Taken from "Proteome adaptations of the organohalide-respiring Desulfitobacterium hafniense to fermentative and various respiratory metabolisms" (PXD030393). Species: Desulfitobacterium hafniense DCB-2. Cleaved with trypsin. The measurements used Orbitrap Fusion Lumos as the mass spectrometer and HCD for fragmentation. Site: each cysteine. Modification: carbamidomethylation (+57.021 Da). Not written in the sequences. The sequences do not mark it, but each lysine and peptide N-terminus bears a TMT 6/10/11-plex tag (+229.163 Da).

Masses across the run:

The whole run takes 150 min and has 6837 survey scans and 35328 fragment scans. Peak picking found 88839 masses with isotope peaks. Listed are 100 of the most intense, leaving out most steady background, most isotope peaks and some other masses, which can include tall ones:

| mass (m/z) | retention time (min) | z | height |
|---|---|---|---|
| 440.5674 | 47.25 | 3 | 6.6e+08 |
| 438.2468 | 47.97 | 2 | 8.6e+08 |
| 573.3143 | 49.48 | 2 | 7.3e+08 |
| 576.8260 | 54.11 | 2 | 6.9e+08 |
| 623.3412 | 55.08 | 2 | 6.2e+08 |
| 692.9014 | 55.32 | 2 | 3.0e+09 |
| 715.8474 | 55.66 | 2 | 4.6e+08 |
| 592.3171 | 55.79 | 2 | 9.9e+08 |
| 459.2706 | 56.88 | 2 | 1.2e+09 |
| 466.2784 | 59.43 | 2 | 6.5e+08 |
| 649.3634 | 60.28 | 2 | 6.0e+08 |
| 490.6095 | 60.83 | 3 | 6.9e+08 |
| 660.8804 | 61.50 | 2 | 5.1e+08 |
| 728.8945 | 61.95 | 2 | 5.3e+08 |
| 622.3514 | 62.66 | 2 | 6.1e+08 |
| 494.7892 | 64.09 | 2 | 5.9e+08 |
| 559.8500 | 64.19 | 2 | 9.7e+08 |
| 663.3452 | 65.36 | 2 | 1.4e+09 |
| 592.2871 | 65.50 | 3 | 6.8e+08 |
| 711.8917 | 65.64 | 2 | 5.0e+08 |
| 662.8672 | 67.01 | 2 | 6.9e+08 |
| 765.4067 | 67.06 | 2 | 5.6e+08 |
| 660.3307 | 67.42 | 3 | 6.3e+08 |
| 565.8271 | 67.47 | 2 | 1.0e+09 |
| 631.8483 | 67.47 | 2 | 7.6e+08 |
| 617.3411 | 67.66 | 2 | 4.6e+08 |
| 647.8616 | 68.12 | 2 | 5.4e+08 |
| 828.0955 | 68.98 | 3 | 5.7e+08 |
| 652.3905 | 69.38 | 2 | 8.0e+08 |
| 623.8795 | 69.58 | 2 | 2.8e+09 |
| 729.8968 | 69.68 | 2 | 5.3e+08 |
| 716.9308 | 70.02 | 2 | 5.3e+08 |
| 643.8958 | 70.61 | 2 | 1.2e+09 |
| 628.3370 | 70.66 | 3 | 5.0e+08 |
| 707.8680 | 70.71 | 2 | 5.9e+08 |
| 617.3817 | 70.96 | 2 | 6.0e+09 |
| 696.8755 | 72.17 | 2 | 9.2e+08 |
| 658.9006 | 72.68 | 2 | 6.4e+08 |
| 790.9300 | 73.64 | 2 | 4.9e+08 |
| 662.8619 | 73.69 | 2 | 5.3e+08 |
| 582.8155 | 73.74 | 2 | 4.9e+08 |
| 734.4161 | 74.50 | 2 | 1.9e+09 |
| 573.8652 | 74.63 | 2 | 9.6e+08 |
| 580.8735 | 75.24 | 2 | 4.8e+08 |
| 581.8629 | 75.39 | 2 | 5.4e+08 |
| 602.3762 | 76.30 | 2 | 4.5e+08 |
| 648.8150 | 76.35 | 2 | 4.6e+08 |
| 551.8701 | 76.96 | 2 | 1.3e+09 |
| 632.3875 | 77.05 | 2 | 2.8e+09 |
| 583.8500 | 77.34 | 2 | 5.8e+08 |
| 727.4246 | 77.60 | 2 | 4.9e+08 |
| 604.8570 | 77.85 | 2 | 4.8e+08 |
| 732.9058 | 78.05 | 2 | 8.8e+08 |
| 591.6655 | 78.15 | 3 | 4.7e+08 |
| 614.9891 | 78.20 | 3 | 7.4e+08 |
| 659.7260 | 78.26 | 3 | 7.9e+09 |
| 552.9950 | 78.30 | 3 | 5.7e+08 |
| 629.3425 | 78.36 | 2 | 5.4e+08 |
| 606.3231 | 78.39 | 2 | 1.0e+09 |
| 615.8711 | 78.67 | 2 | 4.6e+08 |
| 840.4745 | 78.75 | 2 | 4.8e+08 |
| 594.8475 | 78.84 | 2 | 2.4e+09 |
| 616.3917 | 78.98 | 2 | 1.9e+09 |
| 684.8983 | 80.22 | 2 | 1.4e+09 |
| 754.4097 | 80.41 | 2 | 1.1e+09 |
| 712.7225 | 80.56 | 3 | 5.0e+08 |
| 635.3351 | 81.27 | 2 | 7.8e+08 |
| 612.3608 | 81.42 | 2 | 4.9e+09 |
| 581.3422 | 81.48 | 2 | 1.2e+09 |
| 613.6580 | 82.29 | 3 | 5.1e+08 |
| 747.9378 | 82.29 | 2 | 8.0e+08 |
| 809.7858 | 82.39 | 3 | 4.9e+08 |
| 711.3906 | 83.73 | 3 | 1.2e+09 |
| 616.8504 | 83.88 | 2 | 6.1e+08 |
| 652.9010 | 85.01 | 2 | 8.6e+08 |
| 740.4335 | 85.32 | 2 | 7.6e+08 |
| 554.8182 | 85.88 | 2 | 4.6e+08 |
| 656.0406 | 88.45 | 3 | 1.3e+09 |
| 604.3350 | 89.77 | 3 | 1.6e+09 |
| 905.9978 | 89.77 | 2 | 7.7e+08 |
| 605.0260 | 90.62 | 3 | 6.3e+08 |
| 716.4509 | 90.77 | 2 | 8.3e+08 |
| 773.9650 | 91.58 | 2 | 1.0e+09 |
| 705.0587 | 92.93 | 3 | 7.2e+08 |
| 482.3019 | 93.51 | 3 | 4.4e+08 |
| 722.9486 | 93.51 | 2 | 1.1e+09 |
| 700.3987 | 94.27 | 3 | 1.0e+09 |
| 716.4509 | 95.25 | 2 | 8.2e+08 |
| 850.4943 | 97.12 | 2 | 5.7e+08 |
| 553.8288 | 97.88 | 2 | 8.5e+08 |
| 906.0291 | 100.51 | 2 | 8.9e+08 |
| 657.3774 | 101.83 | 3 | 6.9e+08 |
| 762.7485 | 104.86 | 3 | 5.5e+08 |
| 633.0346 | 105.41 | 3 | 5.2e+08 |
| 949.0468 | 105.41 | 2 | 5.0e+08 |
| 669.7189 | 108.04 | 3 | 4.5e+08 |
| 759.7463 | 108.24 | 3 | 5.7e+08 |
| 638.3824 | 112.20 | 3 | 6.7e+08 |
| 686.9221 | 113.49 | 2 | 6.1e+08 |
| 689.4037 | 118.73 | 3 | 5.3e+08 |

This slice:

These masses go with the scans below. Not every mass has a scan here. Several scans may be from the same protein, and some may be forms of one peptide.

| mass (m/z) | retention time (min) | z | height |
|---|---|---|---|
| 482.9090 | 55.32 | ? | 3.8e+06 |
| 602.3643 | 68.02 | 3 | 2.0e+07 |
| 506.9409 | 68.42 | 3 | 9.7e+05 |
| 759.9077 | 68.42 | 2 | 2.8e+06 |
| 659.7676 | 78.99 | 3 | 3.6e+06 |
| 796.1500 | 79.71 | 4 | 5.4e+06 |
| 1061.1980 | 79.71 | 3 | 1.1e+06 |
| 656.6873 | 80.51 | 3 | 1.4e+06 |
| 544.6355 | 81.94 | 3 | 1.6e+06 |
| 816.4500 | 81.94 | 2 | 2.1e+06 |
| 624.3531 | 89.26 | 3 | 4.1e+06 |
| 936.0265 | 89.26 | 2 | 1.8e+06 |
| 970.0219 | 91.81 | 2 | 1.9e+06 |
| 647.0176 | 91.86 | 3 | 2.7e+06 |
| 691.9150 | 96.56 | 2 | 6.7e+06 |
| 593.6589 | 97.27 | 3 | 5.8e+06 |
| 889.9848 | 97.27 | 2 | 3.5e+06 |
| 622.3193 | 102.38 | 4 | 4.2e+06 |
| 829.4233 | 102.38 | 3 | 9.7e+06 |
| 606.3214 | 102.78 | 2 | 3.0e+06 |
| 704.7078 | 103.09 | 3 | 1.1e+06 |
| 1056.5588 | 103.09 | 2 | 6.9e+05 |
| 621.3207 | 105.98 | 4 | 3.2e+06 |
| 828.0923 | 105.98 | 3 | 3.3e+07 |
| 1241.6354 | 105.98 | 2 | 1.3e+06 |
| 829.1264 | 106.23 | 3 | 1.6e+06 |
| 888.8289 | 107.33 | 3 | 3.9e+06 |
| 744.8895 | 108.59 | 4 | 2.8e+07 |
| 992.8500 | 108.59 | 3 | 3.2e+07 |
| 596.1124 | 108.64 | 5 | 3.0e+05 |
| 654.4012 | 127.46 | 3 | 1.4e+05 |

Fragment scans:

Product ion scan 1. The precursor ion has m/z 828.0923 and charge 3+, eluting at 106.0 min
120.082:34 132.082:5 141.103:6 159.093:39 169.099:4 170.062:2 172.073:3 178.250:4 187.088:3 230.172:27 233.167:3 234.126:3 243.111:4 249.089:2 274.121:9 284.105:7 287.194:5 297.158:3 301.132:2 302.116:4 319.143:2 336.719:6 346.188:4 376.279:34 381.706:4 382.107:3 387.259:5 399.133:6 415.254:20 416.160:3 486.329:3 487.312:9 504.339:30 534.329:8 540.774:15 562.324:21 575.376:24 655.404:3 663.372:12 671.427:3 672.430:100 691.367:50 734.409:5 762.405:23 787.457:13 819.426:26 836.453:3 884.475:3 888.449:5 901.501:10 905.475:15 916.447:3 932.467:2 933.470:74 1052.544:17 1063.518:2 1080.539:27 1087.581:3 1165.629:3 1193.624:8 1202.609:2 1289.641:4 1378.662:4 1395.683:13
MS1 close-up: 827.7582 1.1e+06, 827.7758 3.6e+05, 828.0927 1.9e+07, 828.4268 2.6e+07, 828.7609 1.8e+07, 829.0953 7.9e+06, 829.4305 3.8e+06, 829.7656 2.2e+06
Fragment assignments:
m/z 376.279: y1
m/z 504.339: y2
m/z 575.376: y3
m/z 672.430: y4
m/z 336.719: y4^2+
m/z 787.457: y5
m/z 901.501: y6
m/z 1087.581: y7
m/z 1202.609: y8
m/z 1289.641: y9
m/z 287.194: b1
m/z 415.254: b2
m/z 562.324: b3
m/z 691.367: b4
m/z 762.405: b5
m/z 819.426: b6
m/z 933.470: b7
m/z 1080.539: b8
m/z 1193.624: b9
m/z 1395.683: b11
m/z 486.329: y2-H2O
m/z 487.312: y2-NH3
m/z 655.404: y4-NH3
m/z 884.475: y6-NH3
m/z 916.447: b7-NH3
m/z 1063.518: b8-NH3
m/z 1378.662: b11-NH3
m/z 387.259: a2
m/z 534.329: a3
m/z 663.372: a4
m/z 734.409: a5
m/z 905.475: a7
m/z 1052.544: a8
m/z 1165.629: a9
m/z 141.103: int PA-CO
m/z 169.099: int PA
m/z 172.073: int GN
m/z 243.111: int AGN
m/z 274.121: int DW-CO
m/z 297.158: int PAQ
m/z 301.132: int WN
m/z 302.116: int DW
m/z 319.143: int GNF
m/z 416.160: int DWN
m/z 120.082: immonium F
m/z 159.093: immonium W
m/z 230.172: cleaved tag
Call: GQFEAGNFLSDWNDPAQK
Confidence: confident, 99%
From: Hydrogenase (NiFe) small subunit HydA (Dhaf_2743, B8FWF7)

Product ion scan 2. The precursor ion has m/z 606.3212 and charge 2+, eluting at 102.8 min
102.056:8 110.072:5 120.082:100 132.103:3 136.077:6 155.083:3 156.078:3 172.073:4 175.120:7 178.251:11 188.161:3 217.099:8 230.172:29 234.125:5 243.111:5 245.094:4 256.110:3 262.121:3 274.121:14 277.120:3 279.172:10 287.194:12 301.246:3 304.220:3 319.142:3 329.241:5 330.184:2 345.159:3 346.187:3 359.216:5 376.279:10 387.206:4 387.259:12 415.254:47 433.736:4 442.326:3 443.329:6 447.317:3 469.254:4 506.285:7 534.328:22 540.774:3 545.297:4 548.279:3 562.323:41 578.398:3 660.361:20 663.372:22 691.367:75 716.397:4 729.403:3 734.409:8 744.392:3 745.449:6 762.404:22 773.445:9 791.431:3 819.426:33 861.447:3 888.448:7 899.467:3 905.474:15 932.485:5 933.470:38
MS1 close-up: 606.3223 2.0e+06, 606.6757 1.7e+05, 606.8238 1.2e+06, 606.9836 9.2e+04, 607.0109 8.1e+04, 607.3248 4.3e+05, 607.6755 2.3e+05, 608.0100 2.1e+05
Compared with scan 1, the neutral mass is about 1270.63 Da lighter. The peaks in common include scan 1's b1, b2, b3, b4, b5, b6 and b7.
Fragment assignments:
m/z 132.103: y1
m/z 279.172: y2
m/z 287.194: b1
m/z 415.254: b2
m/z 562.323: b3
m/z 691.367: b4
m/z 762.404: b5
m/z 819.426: b6
m/z 933.470: b7
m/z 545.297: b3-NH3
m/z 744.392: b5-H2O
m/z 387.259: a2
m/z 534.328: a3
m/z 663.372: a4
m/z 734.409: a5
m/z 791.431: a6
m/z 905.474: a7
m/z 172.073: int GN
m/z 234.125: int NF-CO
m/z 243.111: int AGN
m/z 262.121: int NF
m/z 277.120: int FE
m/z 319.142: int GNF
m/z 102.056: immonium E
m/z 120.082: immonium F
m/z 230.172: cleaved tag
Call: GQFEAGNFL
Confidence: confident, 99%
From: Hydrogenase (NiFe) small subunit HydA (Dhaf_2743, B8FWF7)

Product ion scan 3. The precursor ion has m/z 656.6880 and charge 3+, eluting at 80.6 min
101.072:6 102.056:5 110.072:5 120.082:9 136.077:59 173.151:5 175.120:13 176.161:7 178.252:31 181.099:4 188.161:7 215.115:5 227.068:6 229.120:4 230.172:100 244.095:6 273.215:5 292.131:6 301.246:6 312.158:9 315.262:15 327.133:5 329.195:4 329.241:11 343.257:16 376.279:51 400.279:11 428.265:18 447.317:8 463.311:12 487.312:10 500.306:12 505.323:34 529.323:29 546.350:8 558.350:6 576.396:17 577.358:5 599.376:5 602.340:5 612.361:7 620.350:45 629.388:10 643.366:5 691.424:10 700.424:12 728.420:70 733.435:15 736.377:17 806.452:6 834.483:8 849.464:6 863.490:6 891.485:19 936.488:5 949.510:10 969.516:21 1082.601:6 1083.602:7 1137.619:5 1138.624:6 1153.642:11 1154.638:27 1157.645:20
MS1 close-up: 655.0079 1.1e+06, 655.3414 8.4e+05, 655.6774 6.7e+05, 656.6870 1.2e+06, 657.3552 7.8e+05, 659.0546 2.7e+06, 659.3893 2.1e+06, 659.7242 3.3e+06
Fragment assignments:
m/z 376.279: y1
m/z 505.323: y2
m/z 620.350: y3
m/z 733.435: y4
m/z 834.483: y5
m/z 949.510: y6
m/z 329.241: b1
m/z 400.279: b2
m/z 529.323: b3
m/z 728.420: b5
m/z 891.485: b6
m/z 487.312: y2-H2O
m/z 602.340: y3-H2O
m/z 301.246: a1
m/z 700.424: a5
m/z 863.490: a6
m/z 229.120: int LD
m/z 244.095: int QD
m/z 292.131: int YQ
m/z 101.072: immonium Q
m/z 102.056: immonium E
m/z 136.077: immonium Y
m/z 230.172: cleaved tag
Call: VAEQAYQDTLDEK
Confidence: confident, 99%
From: Hydrogenase (NiFe) small subunit HydA (Dhaf_2743, B8FWF7)

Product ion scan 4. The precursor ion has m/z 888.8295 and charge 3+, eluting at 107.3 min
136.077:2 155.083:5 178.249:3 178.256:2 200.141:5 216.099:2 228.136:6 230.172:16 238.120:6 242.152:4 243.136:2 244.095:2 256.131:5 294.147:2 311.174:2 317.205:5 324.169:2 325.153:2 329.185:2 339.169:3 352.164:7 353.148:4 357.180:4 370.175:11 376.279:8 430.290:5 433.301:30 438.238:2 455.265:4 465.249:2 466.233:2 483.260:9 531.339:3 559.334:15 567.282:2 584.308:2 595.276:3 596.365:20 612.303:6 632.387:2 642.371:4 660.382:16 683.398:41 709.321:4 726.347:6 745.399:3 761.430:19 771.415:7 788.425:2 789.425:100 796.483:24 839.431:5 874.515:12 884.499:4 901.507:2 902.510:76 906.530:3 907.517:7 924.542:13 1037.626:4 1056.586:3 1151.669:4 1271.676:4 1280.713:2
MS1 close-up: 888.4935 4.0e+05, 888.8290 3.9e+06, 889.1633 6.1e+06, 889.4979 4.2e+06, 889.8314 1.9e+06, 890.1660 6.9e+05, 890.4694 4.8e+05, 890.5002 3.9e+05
Fragment assignments:
m/z 376.279: y1
m/z 433.301: y2
m/z 596.365: y3
m/z 683.398: y4
m/z 796.483: y5
m/z 924.542: y6
m/z 1037.626: y7
m/z 1151.669: y8
m/z 1280.713: y9
m/z 317.205: b1
m/z 430.290: b2
m/z 559.334: b3
m/z 660.382: b4
m/z 789.425: b5
m/z 902.510: b6
m/z 1056.586: b8
m/z 1271.676: b10
m/z 906.530: y6-H2O
m/z 907.517: y6-NH3
m/z 642.371: b4-H2O
m/z 771.415: b5-H2O
m/z 884.499: b6-H2O
m/z 531.339: a3
m/z 632.387: a4
m/z 761.430: a5
m/z 874.515: a6
m/z 155.083: int PG
m/z 200.141: int NL-CO
m/z 216.099: int TN
m/z 228.136: int NL
m/z 238.120: int PGT-H2O
m/z 242.152: int LQ
m/z 243.136: int LE
m/z 244.095: int EN
m/z 256.131: int PGT
m/z 311.174: int TNL-H2O
m/z 329.185: int TNL
m/z 339.169: int NLE-H2O
m/z 357.180: int NLE
m/z 370.175: int PGTN
m/z 483.260: int PGTNL
m/z 612.303: int PGTNLE
m/z 136.077: immonium Y
m/z 230.172: cleaved tag
Call: SLETEIPGTNLENLQLSYGK
Confidence: confident, 99%
From: Uncharacterized protein (Dhaf_2778, B8FX83)

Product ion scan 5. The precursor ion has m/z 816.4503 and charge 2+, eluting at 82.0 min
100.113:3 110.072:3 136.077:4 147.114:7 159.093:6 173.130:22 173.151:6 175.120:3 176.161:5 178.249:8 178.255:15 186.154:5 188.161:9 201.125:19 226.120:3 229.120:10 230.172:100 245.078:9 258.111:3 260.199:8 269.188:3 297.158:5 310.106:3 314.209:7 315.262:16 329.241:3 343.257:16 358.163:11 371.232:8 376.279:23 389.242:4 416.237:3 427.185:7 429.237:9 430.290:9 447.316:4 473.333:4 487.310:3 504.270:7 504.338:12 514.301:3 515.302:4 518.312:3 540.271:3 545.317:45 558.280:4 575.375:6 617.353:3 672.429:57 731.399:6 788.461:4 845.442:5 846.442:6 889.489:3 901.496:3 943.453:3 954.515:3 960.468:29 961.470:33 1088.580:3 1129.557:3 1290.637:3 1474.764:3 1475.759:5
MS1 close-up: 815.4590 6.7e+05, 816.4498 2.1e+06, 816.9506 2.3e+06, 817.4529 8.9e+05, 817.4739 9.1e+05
Relative to scan 1, this peptide measures about 850.37 Da lighter. Recurring here: scan 1's y1, y2, y3, y4 and y6. Shifted by that mass: that scan's b9 to 343.257 (b1 here), b11 to 545.317 (b3 here).
Fragment assignments:
m/z 376.279: y1
m/z 504.338: y2
m/z 575.375: y3
m/z 672.429: y4
m/z 901.496: y6
m/z 343.257: b1
m/z 430.290: b2
m/z 545.317: b3
m/z 731.399: b4
m/z 845.442: b5
m/z 960.468: b6
m/z 487.310: y2-NH3
m/z 315.262: a1
m/z 297.158: int PAQ
m/z 159.093: immonium W
m/z 230.172: cleaved tag
m/z 961.470: b6 isotope
Call: LSDWNDPAQK
Confidence: confident, 99%
From: Hydrogenase (NiFe) small subunit HydA (Dhaf_2743, B8FWF7)

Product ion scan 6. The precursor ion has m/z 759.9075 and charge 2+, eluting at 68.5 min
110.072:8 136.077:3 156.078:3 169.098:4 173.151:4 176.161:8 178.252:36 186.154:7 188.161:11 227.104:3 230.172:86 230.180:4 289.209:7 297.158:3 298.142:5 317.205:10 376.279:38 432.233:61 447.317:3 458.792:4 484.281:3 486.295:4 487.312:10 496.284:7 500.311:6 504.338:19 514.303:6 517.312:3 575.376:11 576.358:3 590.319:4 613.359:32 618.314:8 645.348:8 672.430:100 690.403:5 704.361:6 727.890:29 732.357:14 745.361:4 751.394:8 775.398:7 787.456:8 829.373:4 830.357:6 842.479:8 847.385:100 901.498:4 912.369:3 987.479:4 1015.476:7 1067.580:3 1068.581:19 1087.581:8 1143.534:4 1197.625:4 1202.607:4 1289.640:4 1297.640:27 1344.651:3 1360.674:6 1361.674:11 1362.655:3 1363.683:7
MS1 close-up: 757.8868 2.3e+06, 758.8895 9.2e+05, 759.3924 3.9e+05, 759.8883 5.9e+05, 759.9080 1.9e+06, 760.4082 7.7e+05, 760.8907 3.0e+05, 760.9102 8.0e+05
Against scan 5, this peptide measures about 113.09 Da lighter. Recurring here: that scan's y1, y2, y3, y4 and y6. Moved by the same mass: that scan's b2 to 317.205 (b1 here), b3 to 432.233 (b2 here), b4 to 618.314 (b3 here), b5 to 732.357 (b4 here), b6 to 847.385 (b5 here).
Fragment assignments:
m/z 376.279: y1
m/z 504.338: y2
m/z 575.376: y3
m/z 672.430: y4
m/z 787.456: y5
m/z 901.498: y6
m/z 1087.581: y7
m/z 1202.607: y8
m/z 317.205: b1
m/z 432.233: b2
m/z 618.314: b3
m/z 732.357: b4
m/z 847.385: b5
m/z 1015.476: b7
m/z 1143.534: b8
m/z 487.312: y2-NH3
m/z 829.373: b5-H2O
m/z 830.357: b5-NH3
m/z 289.209: a1
m/z 590.319: a3
m/z 704.361: a4
m/z 987.479: a7
m/z 751.394: parent-NH3^2+
m/z 169.098: int PA
m/z 297.158: int PAQ
m/z 230.172: cleaved tag
Call: SDWNDPAQK
Confidence: confident, 99%
From: Hydrogenase (NiFe) small subunit HydA (Dhaf_2743, B8FWF7)

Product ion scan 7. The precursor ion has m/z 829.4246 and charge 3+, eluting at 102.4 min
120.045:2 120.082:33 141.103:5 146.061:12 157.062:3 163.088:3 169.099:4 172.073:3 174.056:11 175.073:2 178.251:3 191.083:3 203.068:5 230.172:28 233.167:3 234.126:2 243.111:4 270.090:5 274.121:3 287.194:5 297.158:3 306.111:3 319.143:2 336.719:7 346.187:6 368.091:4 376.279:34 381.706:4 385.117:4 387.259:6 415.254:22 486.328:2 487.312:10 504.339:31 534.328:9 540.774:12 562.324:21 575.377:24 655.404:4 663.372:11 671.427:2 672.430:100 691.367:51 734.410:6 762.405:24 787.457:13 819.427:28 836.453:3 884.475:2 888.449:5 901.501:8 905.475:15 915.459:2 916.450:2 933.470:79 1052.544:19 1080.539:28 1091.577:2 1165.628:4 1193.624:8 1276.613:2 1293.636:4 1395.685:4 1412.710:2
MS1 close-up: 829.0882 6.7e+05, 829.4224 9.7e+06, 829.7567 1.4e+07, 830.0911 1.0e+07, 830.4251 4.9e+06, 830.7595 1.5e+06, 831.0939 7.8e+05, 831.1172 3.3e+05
Relative to scan 1, the neutral mass is about 4.00 Da heavier. Recurring here: scan 1's b11, y1, y2, y3, y4, y4^2+, y5 and y6. Shifted by that mass: scan 1's y7 to 1091.577, y9 to 1293.636.
Fragment assignments:
m/z 376.279: y1
m/z 504.339: y2
m/z 575.377: y3
m/z 672.430: y4
m/z 336.719: y4^2+
m/z 787.457: y5
m/z 901.501: y6
m/z 1091.577: y7
m/z 1293.636: y9
m/z 287.194: b1
m/z 415.254: b2
m/z 562.324: b3
m/z 691.367: b4
m/z 762.405: b5
m/z 819.427: b6
m/z 933.470: b7
m/z 1080.539: b8
m/z 1193.624: b9
m/z 1395.685: b11
m/z 486.328: y2-H2O
m/z 487.312: y2-NH3
m/z 655.404: y4-NH3
m/z 884.475: y6-NH3
m/z 1276.613: y9-NH3
m/z 915.459: b7-H2O
m/z 916.450: b7-NH3
m/z 387.259: a2
m/z 534.328: a3
m/z 663.372: a4
m/z 734.410: a5
m/z 905.475: a7
m/z 1052.544: a8
m/z 1165.628: a9
m/z 141.103: int PA-CO
m/z 169.099: int PA
m/z 172.073: int GN
m/z 175.073: int SD-CO
m/z 203.068: int SD
m/z 243.111: int AGN
m/z 297.158: int PAQ
m/z 306.111: int DW(+3.99)
m/z 319.143: int GNF
m/z 120.082: immonium F
m/z 230.172: cleaved tag
Call: GQFEAGNFLSDW(+3.99)NDPAQK
Confidence: probable, 90%
From: Hydrogenase (NiFe) small subunit HydA (Dhaf_2743, B8FWF7)

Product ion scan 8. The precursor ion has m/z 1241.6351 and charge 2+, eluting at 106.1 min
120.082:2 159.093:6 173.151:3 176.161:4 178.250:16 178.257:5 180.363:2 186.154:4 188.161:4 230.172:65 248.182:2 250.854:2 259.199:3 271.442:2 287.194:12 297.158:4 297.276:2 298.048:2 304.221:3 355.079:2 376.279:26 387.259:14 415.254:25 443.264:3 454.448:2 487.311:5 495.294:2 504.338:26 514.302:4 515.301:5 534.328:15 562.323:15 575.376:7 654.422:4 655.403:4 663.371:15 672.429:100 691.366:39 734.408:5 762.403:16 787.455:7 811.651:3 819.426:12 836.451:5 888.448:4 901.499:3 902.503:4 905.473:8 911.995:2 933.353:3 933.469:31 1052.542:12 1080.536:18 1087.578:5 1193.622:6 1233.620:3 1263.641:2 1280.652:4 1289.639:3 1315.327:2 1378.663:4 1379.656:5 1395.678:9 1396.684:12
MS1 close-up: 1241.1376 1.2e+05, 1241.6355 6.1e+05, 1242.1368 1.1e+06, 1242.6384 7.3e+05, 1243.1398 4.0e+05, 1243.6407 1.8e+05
Same neutral mass as scan 1, in a different charge state and at about the same time. The peaks in common include scan 1's y1, y2, y3, y4, y5, y6, y7 and y9.
Fragment assignments:
m/z 376.279: y1
m/z 504.338: y2
m/z 575.376: y3
m/z 672.429: y4
m/z 787.455: y5
m/z 901.499: y6
m/z 1087.578: y7
m/z 1289.639: y9
m/z 287.194: b1
m/z 415.254: b2
m/z 562.323: b3
m/z 691.366: b4
m/z 762.403: b5
m/z 819.426: b6
m/z 933.469: b7
m/z 1080.536: b8
m/z 1193.622: b9
m/z 1280.652: b10
m/z 1395.678: b11
m/z 487.311: y2-NH3
m/z 654.422: y4-H2O
m/z 655.403: y4-NH3
m/z 1378.663: b11-NH3
m/z 259.199: a1
m/z 387.259: a2
m/z 534.328: a3
m/z 663.371: a4
m/z 734.408: a5
m/z 905.473: a7
m/z 1052.542: a8
m/z 297.158: int PAQ
m/z 120.082: immonium F
m/z 159.093: immonium W
m/z 230.172: cleaved tag
m/z 1379.656: b11-NH3 isotope
m/z 1396.684: b11 isotope
Call: GQFEAGNFLSDWNDPAQK
Confidence: confident, 99%
From: Hydrogenase (NiFe) small subunit HydA (Dhaf_2743, B8FWF7)

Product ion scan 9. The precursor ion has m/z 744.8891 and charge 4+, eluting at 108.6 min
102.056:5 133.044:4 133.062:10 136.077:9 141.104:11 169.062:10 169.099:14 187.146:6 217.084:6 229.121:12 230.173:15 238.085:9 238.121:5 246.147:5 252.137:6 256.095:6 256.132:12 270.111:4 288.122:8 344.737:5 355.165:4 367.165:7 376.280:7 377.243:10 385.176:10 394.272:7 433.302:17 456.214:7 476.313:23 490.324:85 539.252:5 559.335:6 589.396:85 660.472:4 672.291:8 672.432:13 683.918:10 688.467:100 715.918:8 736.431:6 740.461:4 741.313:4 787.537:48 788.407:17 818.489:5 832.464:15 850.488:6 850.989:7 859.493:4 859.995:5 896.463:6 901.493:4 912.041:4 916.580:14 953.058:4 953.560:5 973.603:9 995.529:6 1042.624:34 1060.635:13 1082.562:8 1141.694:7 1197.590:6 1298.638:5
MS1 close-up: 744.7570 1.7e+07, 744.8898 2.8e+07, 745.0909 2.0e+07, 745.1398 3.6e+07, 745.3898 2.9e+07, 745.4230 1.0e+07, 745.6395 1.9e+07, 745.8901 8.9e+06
Fragment assignments:
m/z 376.280: y1
m/z 433.302: y2
m/z 490.324: y3
m/z 736.431: y5
m/z 896.463: y6
m/z 377.243: b1
m/z 476.313: b2
m/z 589.396: b3
m/z 688.467: b4
m/z 787.537: b5
m/z 916.580: b6
m/z 973.603: b7
m/z 1060.635: b8
m/z 672.432: y5-CH4SO
m/z 832.464: y6-CH4SO
m/z 995.529: y7-CH4SO
m/z 1082.562: y8-CH4SO
m/z 1197.590: y9-CH4SO
m/z 1298.638: y10-CH4SO
m/z 1042.624: b8-H2O
m/z 1141.694: b9-H2O
m/z 660.472: a4
m/z 141.104: int PA-CO
m/z 169.099: int PA
m/z 217.084: int SE
m/z 229.121: int VE
m/z 238.121: int PAS-H2O
m/z 256.132: int PAS
m/z 270.111: int ASE-H2O
m/z 288.122: int ASE
m/z 385.176: int PASE
m/z 456.214: int PASEA
m/z 102.056: immonium E
m/z 133.044: immonium C(cam)
m/z 136.077: immonium Y
m/z 230.173: cleaved tag
Call: FVLVVEGSVPASEATDSYCM(+15.99)VGGK
Confidence: confident, 98%
From: Hydrogenase (NiFe) small subunit HydA (Dhaf_2743, B8FWF7)

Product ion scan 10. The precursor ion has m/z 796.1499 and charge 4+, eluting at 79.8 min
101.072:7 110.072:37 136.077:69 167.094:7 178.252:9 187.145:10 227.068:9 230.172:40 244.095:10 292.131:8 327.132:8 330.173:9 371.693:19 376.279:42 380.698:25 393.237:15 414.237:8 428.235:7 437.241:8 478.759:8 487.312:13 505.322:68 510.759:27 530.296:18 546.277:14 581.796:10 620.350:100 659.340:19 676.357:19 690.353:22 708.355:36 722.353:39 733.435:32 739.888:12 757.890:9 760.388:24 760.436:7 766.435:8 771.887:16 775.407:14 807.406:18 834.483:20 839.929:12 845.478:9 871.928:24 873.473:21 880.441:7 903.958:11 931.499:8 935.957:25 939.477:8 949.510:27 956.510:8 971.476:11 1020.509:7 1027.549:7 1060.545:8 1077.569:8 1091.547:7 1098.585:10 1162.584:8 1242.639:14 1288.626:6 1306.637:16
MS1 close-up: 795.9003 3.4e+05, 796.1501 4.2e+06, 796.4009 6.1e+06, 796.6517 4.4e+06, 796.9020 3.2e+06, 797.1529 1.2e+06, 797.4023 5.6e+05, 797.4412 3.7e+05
Against scan 3, this peptide measures about 1213.53 Da heavier. Recurring here: scan 3's y1, y2, y3, y4, y5 and y6.
Fragment assignments:
m/z 376.279: y1
m/z 505.322: y2
m/z 620.350: y3
m/z 733.435: y4
m/z 834.483: y5
m/z 949.510: y6
m/z 1077.569: y7
m/z 393.237: b1
m/z 530.296: b2
m/z 659.340: b3
m/z 330.173: b3^2+
m/z 760.388: b4
m/z 380.698: b4^2+
m/z 873.473: b5
m/z 437.241: b5^2+
m/z 1020.509: b6
m/z 510.759: b6^2+
m/z 1091.547: b7
m/z 546.277: b7^2+
m/z 1162.584: b8
m/z 581.796: b8^2+
m/z 1306.637: b10
m/z 722.353: b11^2+
m/z 771.887: b12^2+
m/z 807.406: b13^2+
m/z 871.928: b14^2+
m/z 935.957: b15^2+
m/z 971.476: b16^2+
m/z 487.312: y2-H2O
m/z 931.499: y6-H2O
m/z 1060.545: y7-NH3
m/z 371.693: b4-H2O^2+
m/z 428.235: b5-H2O^2+
m/z 956.510: b6-CH4SO
m/z 1027.549: b7-CH4SO
m/z 1098.585: b8-CH4SO
m/z 1242.639: b10-CH4SO
m/z 1288.626: b10-H2O
m/z 845.478: a5
m/z 244.095: int QD
m/z 292.131: int YQ
m/z 101.072: immonium Q
m/z 110.072: immonium H
m/z 136.077: immonium Y
m/z 230.172: cleaved tag
Call: YHETIM(+15.99)AASGHVAEQAYQDTLDEK
Confidence: confident, 99%
From: Hydrogenase (NiFe) small subunit HydA (Dhaf_2743, B8FWF7)

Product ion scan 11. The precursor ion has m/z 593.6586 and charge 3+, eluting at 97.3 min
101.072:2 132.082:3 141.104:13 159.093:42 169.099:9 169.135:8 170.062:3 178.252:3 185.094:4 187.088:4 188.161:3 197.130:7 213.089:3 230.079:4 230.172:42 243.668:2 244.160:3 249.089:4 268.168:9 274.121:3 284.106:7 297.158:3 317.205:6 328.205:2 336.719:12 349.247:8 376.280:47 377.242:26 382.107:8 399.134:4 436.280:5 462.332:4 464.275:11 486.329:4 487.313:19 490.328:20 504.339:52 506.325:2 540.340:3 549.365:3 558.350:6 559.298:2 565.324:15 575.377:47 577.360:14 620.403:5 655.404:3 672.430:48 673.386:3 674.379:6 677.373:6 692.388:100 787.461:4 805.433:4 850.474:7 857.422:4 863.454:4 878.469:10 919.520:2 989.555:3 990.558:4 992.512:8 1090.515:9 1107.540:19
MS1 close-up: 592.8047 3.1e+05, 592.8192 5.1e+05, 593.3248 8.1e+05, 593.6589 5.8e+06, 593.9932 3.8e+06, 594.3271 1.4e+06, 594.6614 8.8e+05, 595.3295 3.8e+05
Relative to scan 5, the neutral mass is about 147.07 Da heavier. Shared peaks include scan 5's y1, y2, y3 and y4. Moved by the same mass: that scan's b1 to 490.328 (b2 here), b2 to 577.360 (b3 here), b3 to 692.388 (b4 here), b4 to 878.469 (b5 here), b5 to 992.512 (b6 here).
Fragment assignments:
m/z 376.280: y1
m/z 504.339: y2
m/z 575.377: y3
m/z 672.430: y4
m/z 336.719: y4^2+
m/z 787.461: y5
m/z 377.242: b1
m/z 490.328: b2
m/z 577.360: b3
m/z 692.388: b4
m/z 878.469: b5
m/z 992.512: b6
m/z 1107.540: b7
m/z 486.329: y2-H2O
m/z 487.313: y2-NH3
m/z 244.160: y2-NH3^2+
m/z 558.350: y3-NH3
m/z 655.404: y4-NH3
m/z 328.205: y4-NH3^2+
m/z 674.379: b4-H2O
m/z 1090.515: b7-NH3
m/z 349.247: a1
m/z 462.332: a2
m/z 549.365: a3
m/z 850.474: a5
m/z 141.104: int PA-CO
m/z 169.099: int PA
m/z 185.094: int DP-CO
m/z 213.089: int DP
m/z 230.079: int ND
m/z 297.158: int PAQ
m/z 101.072: immonium Q
m/z 159.093: immonium W
m/z 230.172: cleaved tag
Call: FLSDWNDPAQK
Confidence: confident, 99%
From: Hydrogenase (NiFe) small subunit HydA (Dhaf_2743, B8FWF7)

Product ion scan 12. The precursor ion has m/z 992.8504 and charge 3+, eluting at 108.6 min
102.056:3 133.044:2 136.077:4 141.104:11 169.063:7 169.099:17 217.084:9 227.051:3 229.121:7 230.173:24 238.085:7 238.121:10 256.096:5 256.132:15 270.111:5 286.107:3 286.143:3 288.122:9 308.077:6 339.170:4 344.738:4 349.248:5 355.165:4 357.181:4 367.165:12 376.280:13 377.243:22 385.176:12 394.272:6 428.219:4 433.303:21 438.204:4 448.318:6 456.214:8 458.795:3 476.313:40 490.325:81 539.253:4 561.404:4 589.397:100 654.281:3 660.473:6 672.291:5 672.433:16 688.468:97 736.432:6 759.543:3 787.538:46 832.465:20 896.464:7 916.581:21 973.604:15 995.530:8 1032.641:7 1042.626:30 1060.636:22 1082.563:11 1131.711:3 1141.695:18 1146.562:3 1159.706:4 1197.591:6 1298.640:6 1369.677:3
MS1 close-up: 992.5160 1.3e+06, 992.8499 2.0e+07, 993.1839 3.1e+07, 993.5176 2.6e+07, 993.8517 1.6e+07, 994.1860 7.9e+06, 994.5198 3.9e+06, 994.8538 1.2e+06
Same neutral mass as scan 9, at another charge and at about the same time. The peaks in common include scan 9's b6, b7, b8, y1, y2, y3, y5 and y6.
Fragment assignments:
m/z 376.280: y1
m/z 433.303: y2
m/z 490.325: y3
m/z 736.432: y5
m/z 896.464: y6
m/z 1146.562: y8
m/z 377.243: b1
m/z 476.313: b2
m/z 589.397: b3
m/z 688.468: b4
m/z 787.538: b5
m/z 916.581: b6
m/z 973.604: b7
m/z 1060.636: b8
m/z 1159.706: b9
m/z 672.433: y5-CH4SO
m/z 832.465: y6-CH4SO
m/z 995.530: y7-CH4SO
m/z 1082.563: y8-CH4SO
m/z 1197.591: y9-CH4SO
m/z 1298.640: y10-CH4SO
m/z 1369.677: y11-CH4SO
m/z 1042.626: b8-H2O
m/z 1141.695: b9-H2O
m/z 349.248: a1
m/z 448.318: a2
m/z 561.404: a3
m/z 660.473: a4
m/z 759.543: a5
m/z 1032.641: a8
m/z 1131.711: a9
m/z 141.104: int PA-CO
m/z 169.099: int PA
m/z 217.084: int SE
m/z 229.121: int VE
m/z 238.121: int PAS-H2O
m/z 256.132: int PAS
m/z 270.111: int ASE-H2O
m/z 286.143: int VEG
m/z 288.122: int ASE
m/z 308.077: int CM(+15.99)
m/z 385.176: int PASE
m/z 456.214: int PASEA
m/z 102.056: immonium E
m/z 133.044: immonium C(cam)
m/z 136.077: immonium Y
m/z 230.173: cleaved tag
Call: FVLVVEGSVPASEATDSYCM(+15.99)VGGK
Confidence: confident, 99%
From: Hydrogenase (NiFe) small subunit HydA (Dhaf_2743, B8FWF7)

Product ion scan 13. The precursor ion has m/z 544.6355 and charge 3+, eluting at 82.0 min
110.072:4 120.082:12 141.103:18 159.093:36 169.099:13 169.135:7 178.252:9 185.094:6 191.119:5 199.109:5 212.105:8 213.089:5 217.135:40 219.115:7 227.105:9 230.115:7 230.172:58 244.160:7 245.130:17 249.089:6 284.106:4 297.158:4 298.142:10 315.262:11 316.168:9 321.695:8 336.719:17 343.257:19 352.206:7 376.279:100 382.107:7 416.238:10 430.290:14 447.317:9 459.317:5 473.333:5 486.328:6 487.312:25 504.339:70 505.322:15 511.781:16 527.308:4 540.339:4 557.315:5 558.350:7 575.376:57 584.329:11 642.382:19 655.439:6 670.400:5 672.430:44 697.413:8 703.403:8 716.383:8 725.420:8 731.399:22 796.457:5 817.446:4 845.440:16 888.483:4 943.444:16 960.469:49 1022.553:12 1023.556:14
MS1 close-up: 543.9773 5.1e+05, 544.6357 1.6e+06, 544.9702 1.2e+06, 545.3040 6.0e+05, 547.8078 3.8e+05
Same neutral mass as scan 5, in a different charge state and at about the same time. The peaks in common include scan 5's b2, b4, b5, b6, y1, y2, y3 and y4.
Fragment assignments:
m/z 376.279: y1
m/z 504.339: y2
m/z 575.376: y3
m/z 672.430: y4
m/z 336.719: y4^2+
m/z 343.257: b1
m/z 430.290: b2
m/z 731.399: b4
m/z 845.440: b5
m/z 960.469: b6
m/z 486.328: y2-H2O
m/z 487.312: y2-NH3
m/z 244.160: y2-NH3^2+
m/z 558.350: y3-NH3
m/z 527.308: b3-H2O
m/z 943.444: b6-NH3
m/z 315.262: a1
m/z 703.403: a4
m/z 817.446: a5
m/z 141.103: int PA-CO
m/z 169.099: int PA
m/z 185.094: int DP-CO
m/z 213.089: int DP
m/z 297.158: int PAQ
m/z 159.093: immonium W
m/z 230.172: cleaved tag
Call: LSDWNDPAQK
Confidence: confident, 99%
From: Hydrogenase (NiFe) small subunit HydA (Dhaf_2743, B8FWF7)

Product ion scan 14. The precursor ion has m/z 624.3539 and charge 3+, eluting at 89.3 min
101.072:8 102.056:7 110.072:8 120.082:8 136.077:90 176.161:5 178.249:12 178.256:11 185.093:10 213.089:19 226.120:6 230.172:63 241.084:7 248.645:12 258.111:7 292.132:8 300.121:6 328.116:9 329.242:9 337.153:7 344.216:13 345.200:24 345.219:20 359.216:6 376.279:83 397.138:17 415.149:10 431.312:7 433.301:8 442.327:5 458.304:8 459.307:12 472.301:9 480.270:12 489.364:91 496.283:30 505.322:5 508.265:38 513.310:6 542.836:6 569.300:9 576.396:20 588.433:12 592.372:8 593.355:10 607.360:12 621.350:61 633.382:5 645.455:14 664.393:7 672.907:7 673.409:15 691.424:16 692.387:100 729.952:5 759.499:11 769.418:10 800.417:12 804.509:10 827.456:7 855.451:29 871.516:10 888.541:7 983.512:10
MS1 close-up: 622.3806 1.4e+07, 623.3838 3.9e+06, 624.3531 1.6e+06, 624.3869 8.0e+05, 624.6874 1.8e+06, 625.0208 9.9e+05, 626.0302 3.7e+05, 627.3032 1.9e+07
Fragment assignments:
m/z 376.279: y1
m/z 489.364: y2
m/z 588.433: y3
m/z 645.455: y4
m/z 759.499: y5
m/z 888.541: y6
m/z 345.200: b1
m/z 508.265: b2
m/z 621.350: b3
m/z 692.387: b4
m/z 855.451: b5
m/z 983.512: b6
m/z 871.516: y6-NH3
m/z 480.270: a2
m/z 593.355: a3
m/z 664.393: a4
m/z 827.456: a5
m/z 258.111: int QE
m/z 292.132: int YQ
m/z 101.072: immonium Q
m/z 102.056: immonium E
m/z 136.077: immonium Y
m/z 230.172: cleaved tag
Call: DYLAYQENGVLK
Confidence: confident, 99%
From: Uncharacterized protein (Dhaf_2778, B8FX83)

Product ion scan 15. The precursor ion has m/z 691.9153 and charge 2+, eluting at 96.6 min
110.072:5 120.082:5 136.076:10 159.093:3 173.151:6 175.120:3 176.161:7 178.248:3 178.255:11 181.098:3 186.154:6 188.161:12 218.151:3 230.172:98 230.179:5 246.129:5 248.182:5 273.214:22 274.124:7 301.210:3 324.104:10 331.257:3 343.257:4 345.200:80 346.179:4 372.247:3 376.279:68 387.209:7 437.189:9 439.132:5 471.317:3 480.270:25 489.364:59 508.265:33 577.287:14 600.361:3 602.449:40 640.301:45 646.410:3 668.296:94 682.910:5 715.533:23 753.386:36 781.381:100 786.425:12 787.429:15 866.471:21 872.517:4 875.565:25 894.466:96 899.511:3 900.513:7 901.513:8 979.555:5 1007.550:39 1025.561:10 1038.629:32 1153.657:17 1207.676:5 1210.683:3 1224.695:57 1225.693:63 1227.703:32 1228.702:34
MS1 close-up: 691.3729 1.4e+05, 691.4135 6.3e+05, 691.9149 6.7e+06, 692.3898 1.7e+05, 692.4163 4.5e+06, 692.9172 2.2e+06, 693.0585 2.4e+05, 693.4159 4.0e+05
Fragment assignments:
m/z 376.279: y1
m/z 489.364: y2
m/z 602.449: y3
m/z 715.533: y4
m/z 875.565: y5
m/z 1038.629: y6
m/z 345.200: b1
m/z 508.265: b2
m/z 668.296: b3
m/z 781.381: b4
m/z 894.466: b5
m/z 1007.550: b6
m/z 480.270: a2
m/z 640.301: a3
m/z 753.386: a4
m/z 866.471: a5
m/z 979.555: a6
m/z 682.910: parent-H2O^2+
m/z 246.129: int CL-CO
m/z 274.124: int CL
m/z 324.104: int YC
m/z 387.209: int CLL
m/z 437.189: int YCL
m/z 136.076: immonium Y
m/z 230.172: cleaved tag
Call: DYCLLLK
Confidence: confident, 99%
From: Hydrogenase (NiFe) small subunit HydA (Dhaf_2743, B8FWF7)

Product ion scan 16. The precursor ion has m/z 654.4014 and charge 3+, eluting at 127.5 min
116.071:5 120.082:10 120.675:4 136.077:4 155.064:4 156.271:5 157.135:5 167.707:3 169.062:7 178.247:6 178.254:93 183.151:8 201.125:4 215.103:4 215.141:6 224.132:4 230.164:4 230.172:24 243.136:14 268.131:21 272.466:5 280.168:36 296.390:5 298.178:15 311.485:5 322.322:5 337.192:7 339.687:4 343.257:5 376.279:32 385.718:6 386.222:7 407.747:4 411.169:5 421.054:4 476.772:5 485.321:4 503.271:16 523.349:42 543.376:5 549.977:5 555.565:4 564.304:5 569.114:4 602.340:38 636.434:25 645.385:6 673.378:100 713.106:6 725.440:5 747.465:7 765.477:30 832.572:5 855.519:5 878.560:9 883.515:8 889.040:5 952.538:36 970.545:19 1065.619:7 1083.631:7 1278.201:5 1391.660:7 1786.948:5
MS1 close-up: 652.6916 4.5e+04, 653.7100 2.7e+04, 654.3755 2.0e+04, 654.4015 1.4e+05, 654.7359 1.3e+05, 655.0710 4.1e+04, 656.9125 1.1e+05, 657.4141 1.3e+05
Fragment assignments:
m/z 376.279: y1
m/z 523.349: y2
m/z 636.434: y3
m/z 765.477: y4
m/z 878.560: y5
m/z 503.271: b3
m/z 602.340: b4
m/z 673.378: b5
m/z 883.515: b7
m/z 970.545: b8
m/z 1083.631: b9
m/z 747.465: y4-H2O
m/z 952.538: b8-H2O
m/z 1065.619: b9-H2O
m/z 645.385: a5
m/z 855.519: a7
m/z 201.125: int LS
m/z 215.141: int IE-CO
m/z 243.136: int IE
m/z 280.168: int PLS-H2O
m/z 298.178: int PLS
m/z 120.082: immonium F
m/z 230.172: cleaved tag
Call: GSEVAPLSLIELFK
Confidence: confident, 99%
From: Aldehyde Dehydrogenase (Dhaf_2634, B8FW48)

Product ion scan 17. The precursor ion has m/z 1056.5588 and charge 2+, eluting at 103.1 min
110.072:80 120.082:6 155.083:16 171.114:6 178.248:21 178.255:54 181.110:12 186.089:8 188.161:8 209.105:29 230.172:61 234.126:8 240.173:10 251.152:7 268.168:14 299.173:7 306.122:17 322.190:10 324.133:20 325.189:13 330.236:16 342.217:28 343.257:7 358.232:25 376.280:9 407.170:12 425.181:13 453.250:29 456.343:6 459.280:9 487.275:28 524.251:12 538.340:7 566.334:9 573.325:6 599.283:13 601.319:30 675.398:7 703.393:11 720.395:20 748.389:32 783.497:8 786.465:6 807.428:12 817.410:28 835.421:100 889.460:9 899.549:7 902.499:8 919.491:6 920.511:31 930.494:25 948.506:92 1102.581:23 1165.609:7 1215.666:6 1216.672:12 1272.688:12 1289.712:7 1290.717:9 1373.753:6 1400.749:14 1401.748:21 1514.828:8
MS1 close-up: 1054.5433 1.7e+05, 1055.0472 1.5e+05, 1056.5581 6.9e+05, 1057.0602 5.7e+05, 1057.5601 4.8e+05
Fragment assignments:
m/z 599.283: y6
m/z 358.232: b1
m/z 487.275: b2
m/z 601.319: b3
m/z 748.389: b4
m/z 835.421: b5
m/z 948.506: b6
m/z 1102.581: b8
m/z 1215.666: b9
m/z 1272.688: b10
m/z 1400.749: b11
m/z 817.410: b5-H2O
m/z 930.494: b6-H2O
m/z 330.236: a1
m/z 459.280: a2
m/z 573.325: a3
m/z 720.395: a4
m/z 807.428: a5
m/z 920.511: a6
m/z 155.083: int PG
m/z 171.114: int GL
m/z 181.110: int HA-CO
m/z 186.089: int GQ
m/z 209.105: int HA
m/z 251.152: int IH
m/z 268.168: int LPG
m/z 299.173: int LGQ
m/z 322.190: int IHA
m/z 324.133: int HAD
m/z 325.189: int PGLG
m/z 425.181: int HADT
m/z 453.250: int PGLGQ
m/z 566.334: int PGLGQI
m/z 110.072: immonium H
m/z 120.082: immonium F
m/z 230.172: cleaved tag
m/z 1401.748: b11 isotope
Call: QENFSLPGLGQIHADTVG
Confidence: confident, 99%
From: Hydrogenase (NiFe) small subunit HydA (Dhaf_2743, B8FWF7)

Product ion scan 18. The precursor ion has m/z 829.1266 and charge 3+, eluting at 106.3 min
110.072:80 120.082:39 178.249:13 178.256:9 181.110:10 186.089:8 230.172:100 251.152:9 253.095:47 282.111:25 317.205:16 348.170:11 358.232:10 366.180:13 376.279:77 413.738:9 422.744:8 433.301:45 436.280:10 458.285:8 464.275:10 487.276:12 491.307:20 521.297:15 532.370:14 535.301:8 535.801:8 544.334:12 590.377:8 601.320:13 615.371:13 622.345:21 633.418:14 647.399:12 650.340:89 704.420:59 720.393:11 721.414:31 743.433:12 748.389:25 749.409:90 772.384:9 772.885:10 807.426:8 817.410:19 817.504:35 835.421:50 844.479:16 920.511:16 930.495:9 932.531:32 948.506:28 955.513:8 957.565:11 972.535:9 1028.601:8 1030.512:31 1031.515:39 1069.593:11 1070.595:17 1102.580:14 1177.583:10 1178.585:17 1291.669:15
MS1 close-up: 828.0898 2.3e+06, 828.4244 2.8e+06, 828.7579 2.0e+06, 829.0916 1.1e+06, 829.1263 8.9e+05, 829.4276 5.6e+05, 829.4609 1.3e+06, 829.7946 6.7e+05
Against scan 17, the neutral mass is about 373.25 Da heavier. Recurring here: scan 17's b1, b2, b3, b4, b5, b6 and b8. Shifted by that mass: scan 17's y6 to 972.535 (y7 here).
Fragment assignments:
m/z 376.279: y1
m/z 433.301: y2
m/z 532.370: y3
m/z 633.418: y4
m/z 972.535: y7
m/z 358.232: b1
m/z 487.276: b2
m/z 601.320: b3
m/z 748.389: b4
m/z 835.421: b5
m/z 948.506: b6
m/z 1102.580: b8
m/z 955.513: y7-NH3
m/z 817.410: b5-H2O
m/z 930.495: b6-H2O
m/z 720.393: a4
m/z 807.426: a5
m/z 920.511: a6
m/z 110.072: immonium H
m/z 120.082: immonium F
m/z 230.172: cleaved tag
Call: QENFSLPGLGQIH(+15.99)ADTVGK
Confidence: likely, 70%
From: Hydrogenase (NiFe) small subunit HydA (Dhaf_2743, B8FWF7), if the peptide is right

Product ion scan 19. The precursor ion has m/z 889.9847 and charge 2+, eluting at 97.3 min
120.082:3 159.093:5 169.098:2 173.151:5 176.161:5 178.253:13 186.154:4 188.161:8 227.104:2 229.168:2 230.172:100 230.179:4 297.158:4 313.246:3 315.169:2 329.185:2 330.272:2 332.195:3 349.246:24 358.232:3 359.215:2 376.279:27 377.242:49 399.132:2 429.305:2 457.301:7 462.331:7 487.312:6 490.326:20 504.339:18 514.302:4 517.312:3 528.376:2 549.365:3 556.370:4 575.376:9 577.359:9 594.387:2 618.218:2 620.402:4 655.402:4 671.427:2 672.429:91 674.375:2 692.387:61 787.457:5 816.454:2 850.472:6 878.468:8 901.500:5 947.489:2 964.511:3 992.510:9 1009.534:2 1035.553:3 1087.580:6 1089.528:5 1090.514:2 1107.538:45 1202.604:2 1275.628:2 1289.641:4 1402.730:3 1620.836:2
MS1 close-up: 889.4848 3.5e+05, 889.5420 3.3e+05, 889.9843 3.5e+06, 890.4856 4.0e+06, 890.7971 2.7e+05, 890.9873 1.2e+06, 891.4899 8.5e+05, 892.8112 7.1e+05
Same neutral mass as scan 11, at another charge and at about the same time. Shared peaks include that scan's b5, b6, b7, y1, y2, y3, y4 and y5.
Fragment assignments:
m/z 376.279: y1
m/z 504.339: y2
m/z 575.376: y3
m/z 672.429: y4
m/z 787.457: y5
m/z 901.500: y6
m/z 1087.580: y7
m/z 1202.604: y8
m/z 1289.641: y9
m/z 1402.730: y10
m/z 377.242: b1
m/z 490.326: b2
m/z 577.359: b3
m/z 692.387: b4
m/z 878.468: b5
m/z 992.510: b6
m/z 1107.538: b7
m/z 1275.628: b9
m/z 487.312: y2-NH3
m/z 655.402: y4-NH3
m/z 674.375: b4-H2O
m/z 1089.528: b7-H2O
m/z 1090.514: b7-NH3
m/z 349.246: a1
m/z 462.331: a2
m/z 549.365: a3
m/z 850.472: a5
m/z 964.511: a6
m/z 169.098: int PA
m/z 297.158: int PAQ
m/z 120.082: immonium F
m/z 159.093: immonium W
m/z 230.172: cleaved tag
Call: FLSDWNDPAQK
Confidence: confident, 99%
From: Hydrogenase (NiFe) small subunit HydA (Dhaf_2743, B8FWF7)

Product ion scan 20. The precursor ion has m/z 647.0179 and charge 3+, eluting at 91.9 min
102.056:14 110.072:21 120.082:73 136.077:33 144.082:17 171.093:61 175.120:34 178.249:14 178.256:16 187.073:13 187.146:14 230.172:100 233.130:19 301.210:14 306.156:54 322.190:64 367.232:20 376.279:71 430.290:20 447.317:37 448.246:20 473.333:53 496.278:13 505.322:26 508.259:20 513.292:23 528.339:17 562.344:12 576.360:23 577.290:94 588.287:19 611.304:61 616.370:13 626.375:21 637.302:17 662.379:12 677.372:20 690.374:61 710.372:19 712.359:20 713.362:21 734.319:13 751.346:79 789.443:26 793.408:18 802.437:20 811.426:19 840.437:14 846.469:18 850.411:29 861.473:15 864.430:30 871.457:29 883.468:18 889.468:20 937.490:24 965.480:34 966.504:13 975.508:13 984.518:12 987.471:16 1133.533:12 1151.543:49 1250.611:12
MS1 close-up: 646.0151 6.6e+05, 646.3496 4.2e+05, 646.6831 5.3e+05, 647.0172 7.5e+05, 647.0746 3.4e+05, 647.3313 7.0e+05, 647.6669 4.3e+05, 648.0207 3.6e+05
Fragment assignments:
m/z 376.279: y1
m/z 447.317: y2
m/z 562.344: y3
m/z 677.372: y4
m/z 840.437: y5
m/z 937.490: y6
m/z 430.290: b2
m/z 616.370: b3
m/z 802.437: b5
m/z 889.468: b6
m/z 871.457: b6-H2O
m/z 861.473: a6
m/z 102.056: immonium E
m/z 136.077: immonium Y
m/z 230.172: cleaved tag
Call: TVWEGSIPYDDAK
Confidence: confident, 99%
From: Uncharacterized protein (Dhaf_2778, B8FX83)

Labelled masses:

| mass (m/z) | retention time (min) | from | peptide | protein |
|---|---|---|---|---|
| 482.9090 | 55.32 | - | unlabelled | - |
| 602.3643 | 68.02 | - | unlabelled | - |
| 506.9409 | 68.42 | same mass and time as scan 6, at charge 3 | SDWNDPAQK | Hydrogenase (NiFe) small subunit HydA (B8FWF7) |
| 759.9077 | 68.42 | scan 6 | SDWNDPAQK | Hydrogenase (NiFe) small subunit HydA (B8FWF7) |
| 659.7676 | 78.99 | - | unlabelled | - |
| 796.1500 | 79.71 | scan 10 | YHETIM(+15.99)AASGHVAEQAYQDTLDEK | Hydrogenase (NiFe) small subunit HydA (B8FWF7) |
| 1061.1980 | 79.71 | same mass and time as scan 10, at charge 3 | YHETIM(+15.99)AASGHVAEQAYQDTLDEK | Hydrogenase (NiFe) small subunit HydA (B8FWF7) |
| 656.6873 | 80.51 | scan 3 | VAEQAYQDTLDEK | Hydrogenase (NiFe) small subunit HydA (B8FWF7) |
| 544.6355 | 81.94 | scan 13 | LSDWNDPAQK | Hydrogenase (NiFe) small subunit HydA (B8FWF7) |
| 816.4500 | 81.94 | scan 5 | LSDWNDPAQK | Hydrogenase (NiFe) small subunit HydA (B8FWF7) |
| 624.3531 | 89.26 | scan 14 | DYLAYQENGVLK | Uncharacterized protein (B8FX83) |
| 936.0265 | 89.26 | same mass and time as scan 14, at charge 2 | DYLAYQENGVLK | Uncharacterized protein (B8FX83) |
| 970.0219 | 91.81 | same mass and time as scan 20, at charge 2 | TVWEGSIPYDDAK | Uncharacterized protein (B8FX83) |
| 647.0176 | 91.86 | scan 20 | TVWEGSIPYDDAK | Uncharacterized protein (B8FX83) |
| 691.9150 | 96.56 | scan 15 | DYCLLLK | Hydrogenase (NiFe) small subunit HydA (B8FWF7) |
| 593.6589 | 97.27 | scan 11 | FLSDWNDPAQK | Hydrogenase (NiFe) small subunit HydA (B8FWF7) |
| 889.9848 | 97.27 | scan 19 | FLSDWNDPAQK | Hydrogenase (NiFe) small subunit HydA (B8FWF7) |
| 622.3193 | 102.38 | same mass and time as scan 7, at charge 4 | GQFEAGNFLSDW(+3.99)NDPAQK | Hydrogenase (NiFe) small subunit HydA (B8FWF7) |
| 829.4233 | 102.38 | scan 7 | GQFEAGNFLSDW(+3.99)NDPAQK | Hydrogenase (NiFe) small subunit HydA (B8FWF7) |
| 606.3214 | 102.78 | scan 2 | GQFEAGNFL | Hydrogenase (NiFe) small subunit HydA (B8FWF7) |
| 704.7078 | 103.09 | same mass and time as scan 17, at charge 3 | QENFSLPGLGQIHADTVG | Hydrogenase (NiFe) small subunit HydA (B8FWF7) |
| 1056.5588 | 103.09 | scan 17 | QENFSLPGLGQIHADTVG | Hydrogenase (NiFe) small subunit HydA (B8FWF7) |
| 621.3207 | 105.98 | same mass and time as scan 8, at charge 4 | GQFEAGNFLSDWNDPAQK | Hydrogenase (NiFe) small subunit HydA (B8FWF7) |
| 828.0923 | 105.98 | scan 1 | GQFEAGNFLSDWNDPAQK | Hydrogenase (NiFe) small subunit HydA (B8FWF7) |
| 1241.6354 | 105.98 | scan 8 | GQFEAGNFLSDWNDPAQK | Hydrogenase (NiFe) small subunit HydA (B8FWF7) |
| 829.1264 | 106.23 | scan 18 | QENFSLPGLGQIH(+15.99)ADTVGK (uncertain) | Hydrogenase (NiFe) small subunit HydA (B8FWF7), if the peptide is right |
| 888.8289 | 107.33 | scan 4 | SLETEIPGTNLENLQLSYGK | Uncharacterized protein (B8FX83) |
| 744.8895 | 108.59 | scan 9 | FVLVVEGSVPASEATDSYCM(+15.99)VGGK | Hydrogenase (NiFe) small subunit HydA (B8FWF7) |
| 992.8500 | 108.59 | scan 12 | FVLVVEGSVPASEATDSYCM(+15.99)VGGK | Hydrogenase (NiFe) small subunit HydA (B8FWF7) |
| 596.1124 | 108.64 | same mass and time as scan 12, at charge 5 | FVLVVEGSVPASEATDSYCM(+15.99)VGGK | Hydrogenase (NiFe) small subunit HydA (B8FWF7) |
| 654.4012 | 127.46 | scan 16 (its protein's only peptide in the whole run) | GSEVAPLSLIELFK | Aldehyde Dehydrogenase (B8FW48) (rests on one peptide) |

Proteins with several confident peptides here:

- Scans 1, 2, 3, 5, 6, 7, 8, 9, 10, 11, 12, 13, 15, 17 and 19: 10 peptides of Hydrogenase (NiFe) small subunit HydA (Dhaf_2743, B8FWF7). These scans cover residues 86-133, 237-261 and 310-327 of its 362 residues. Scan 18 may belong here too.
- Scans 4, 14 and 20: 3 peptides of Uncharacterized protein (Dhaf_2778, B8FX83). These scans cover residues 50-81 and 342-354 of its 417 residues.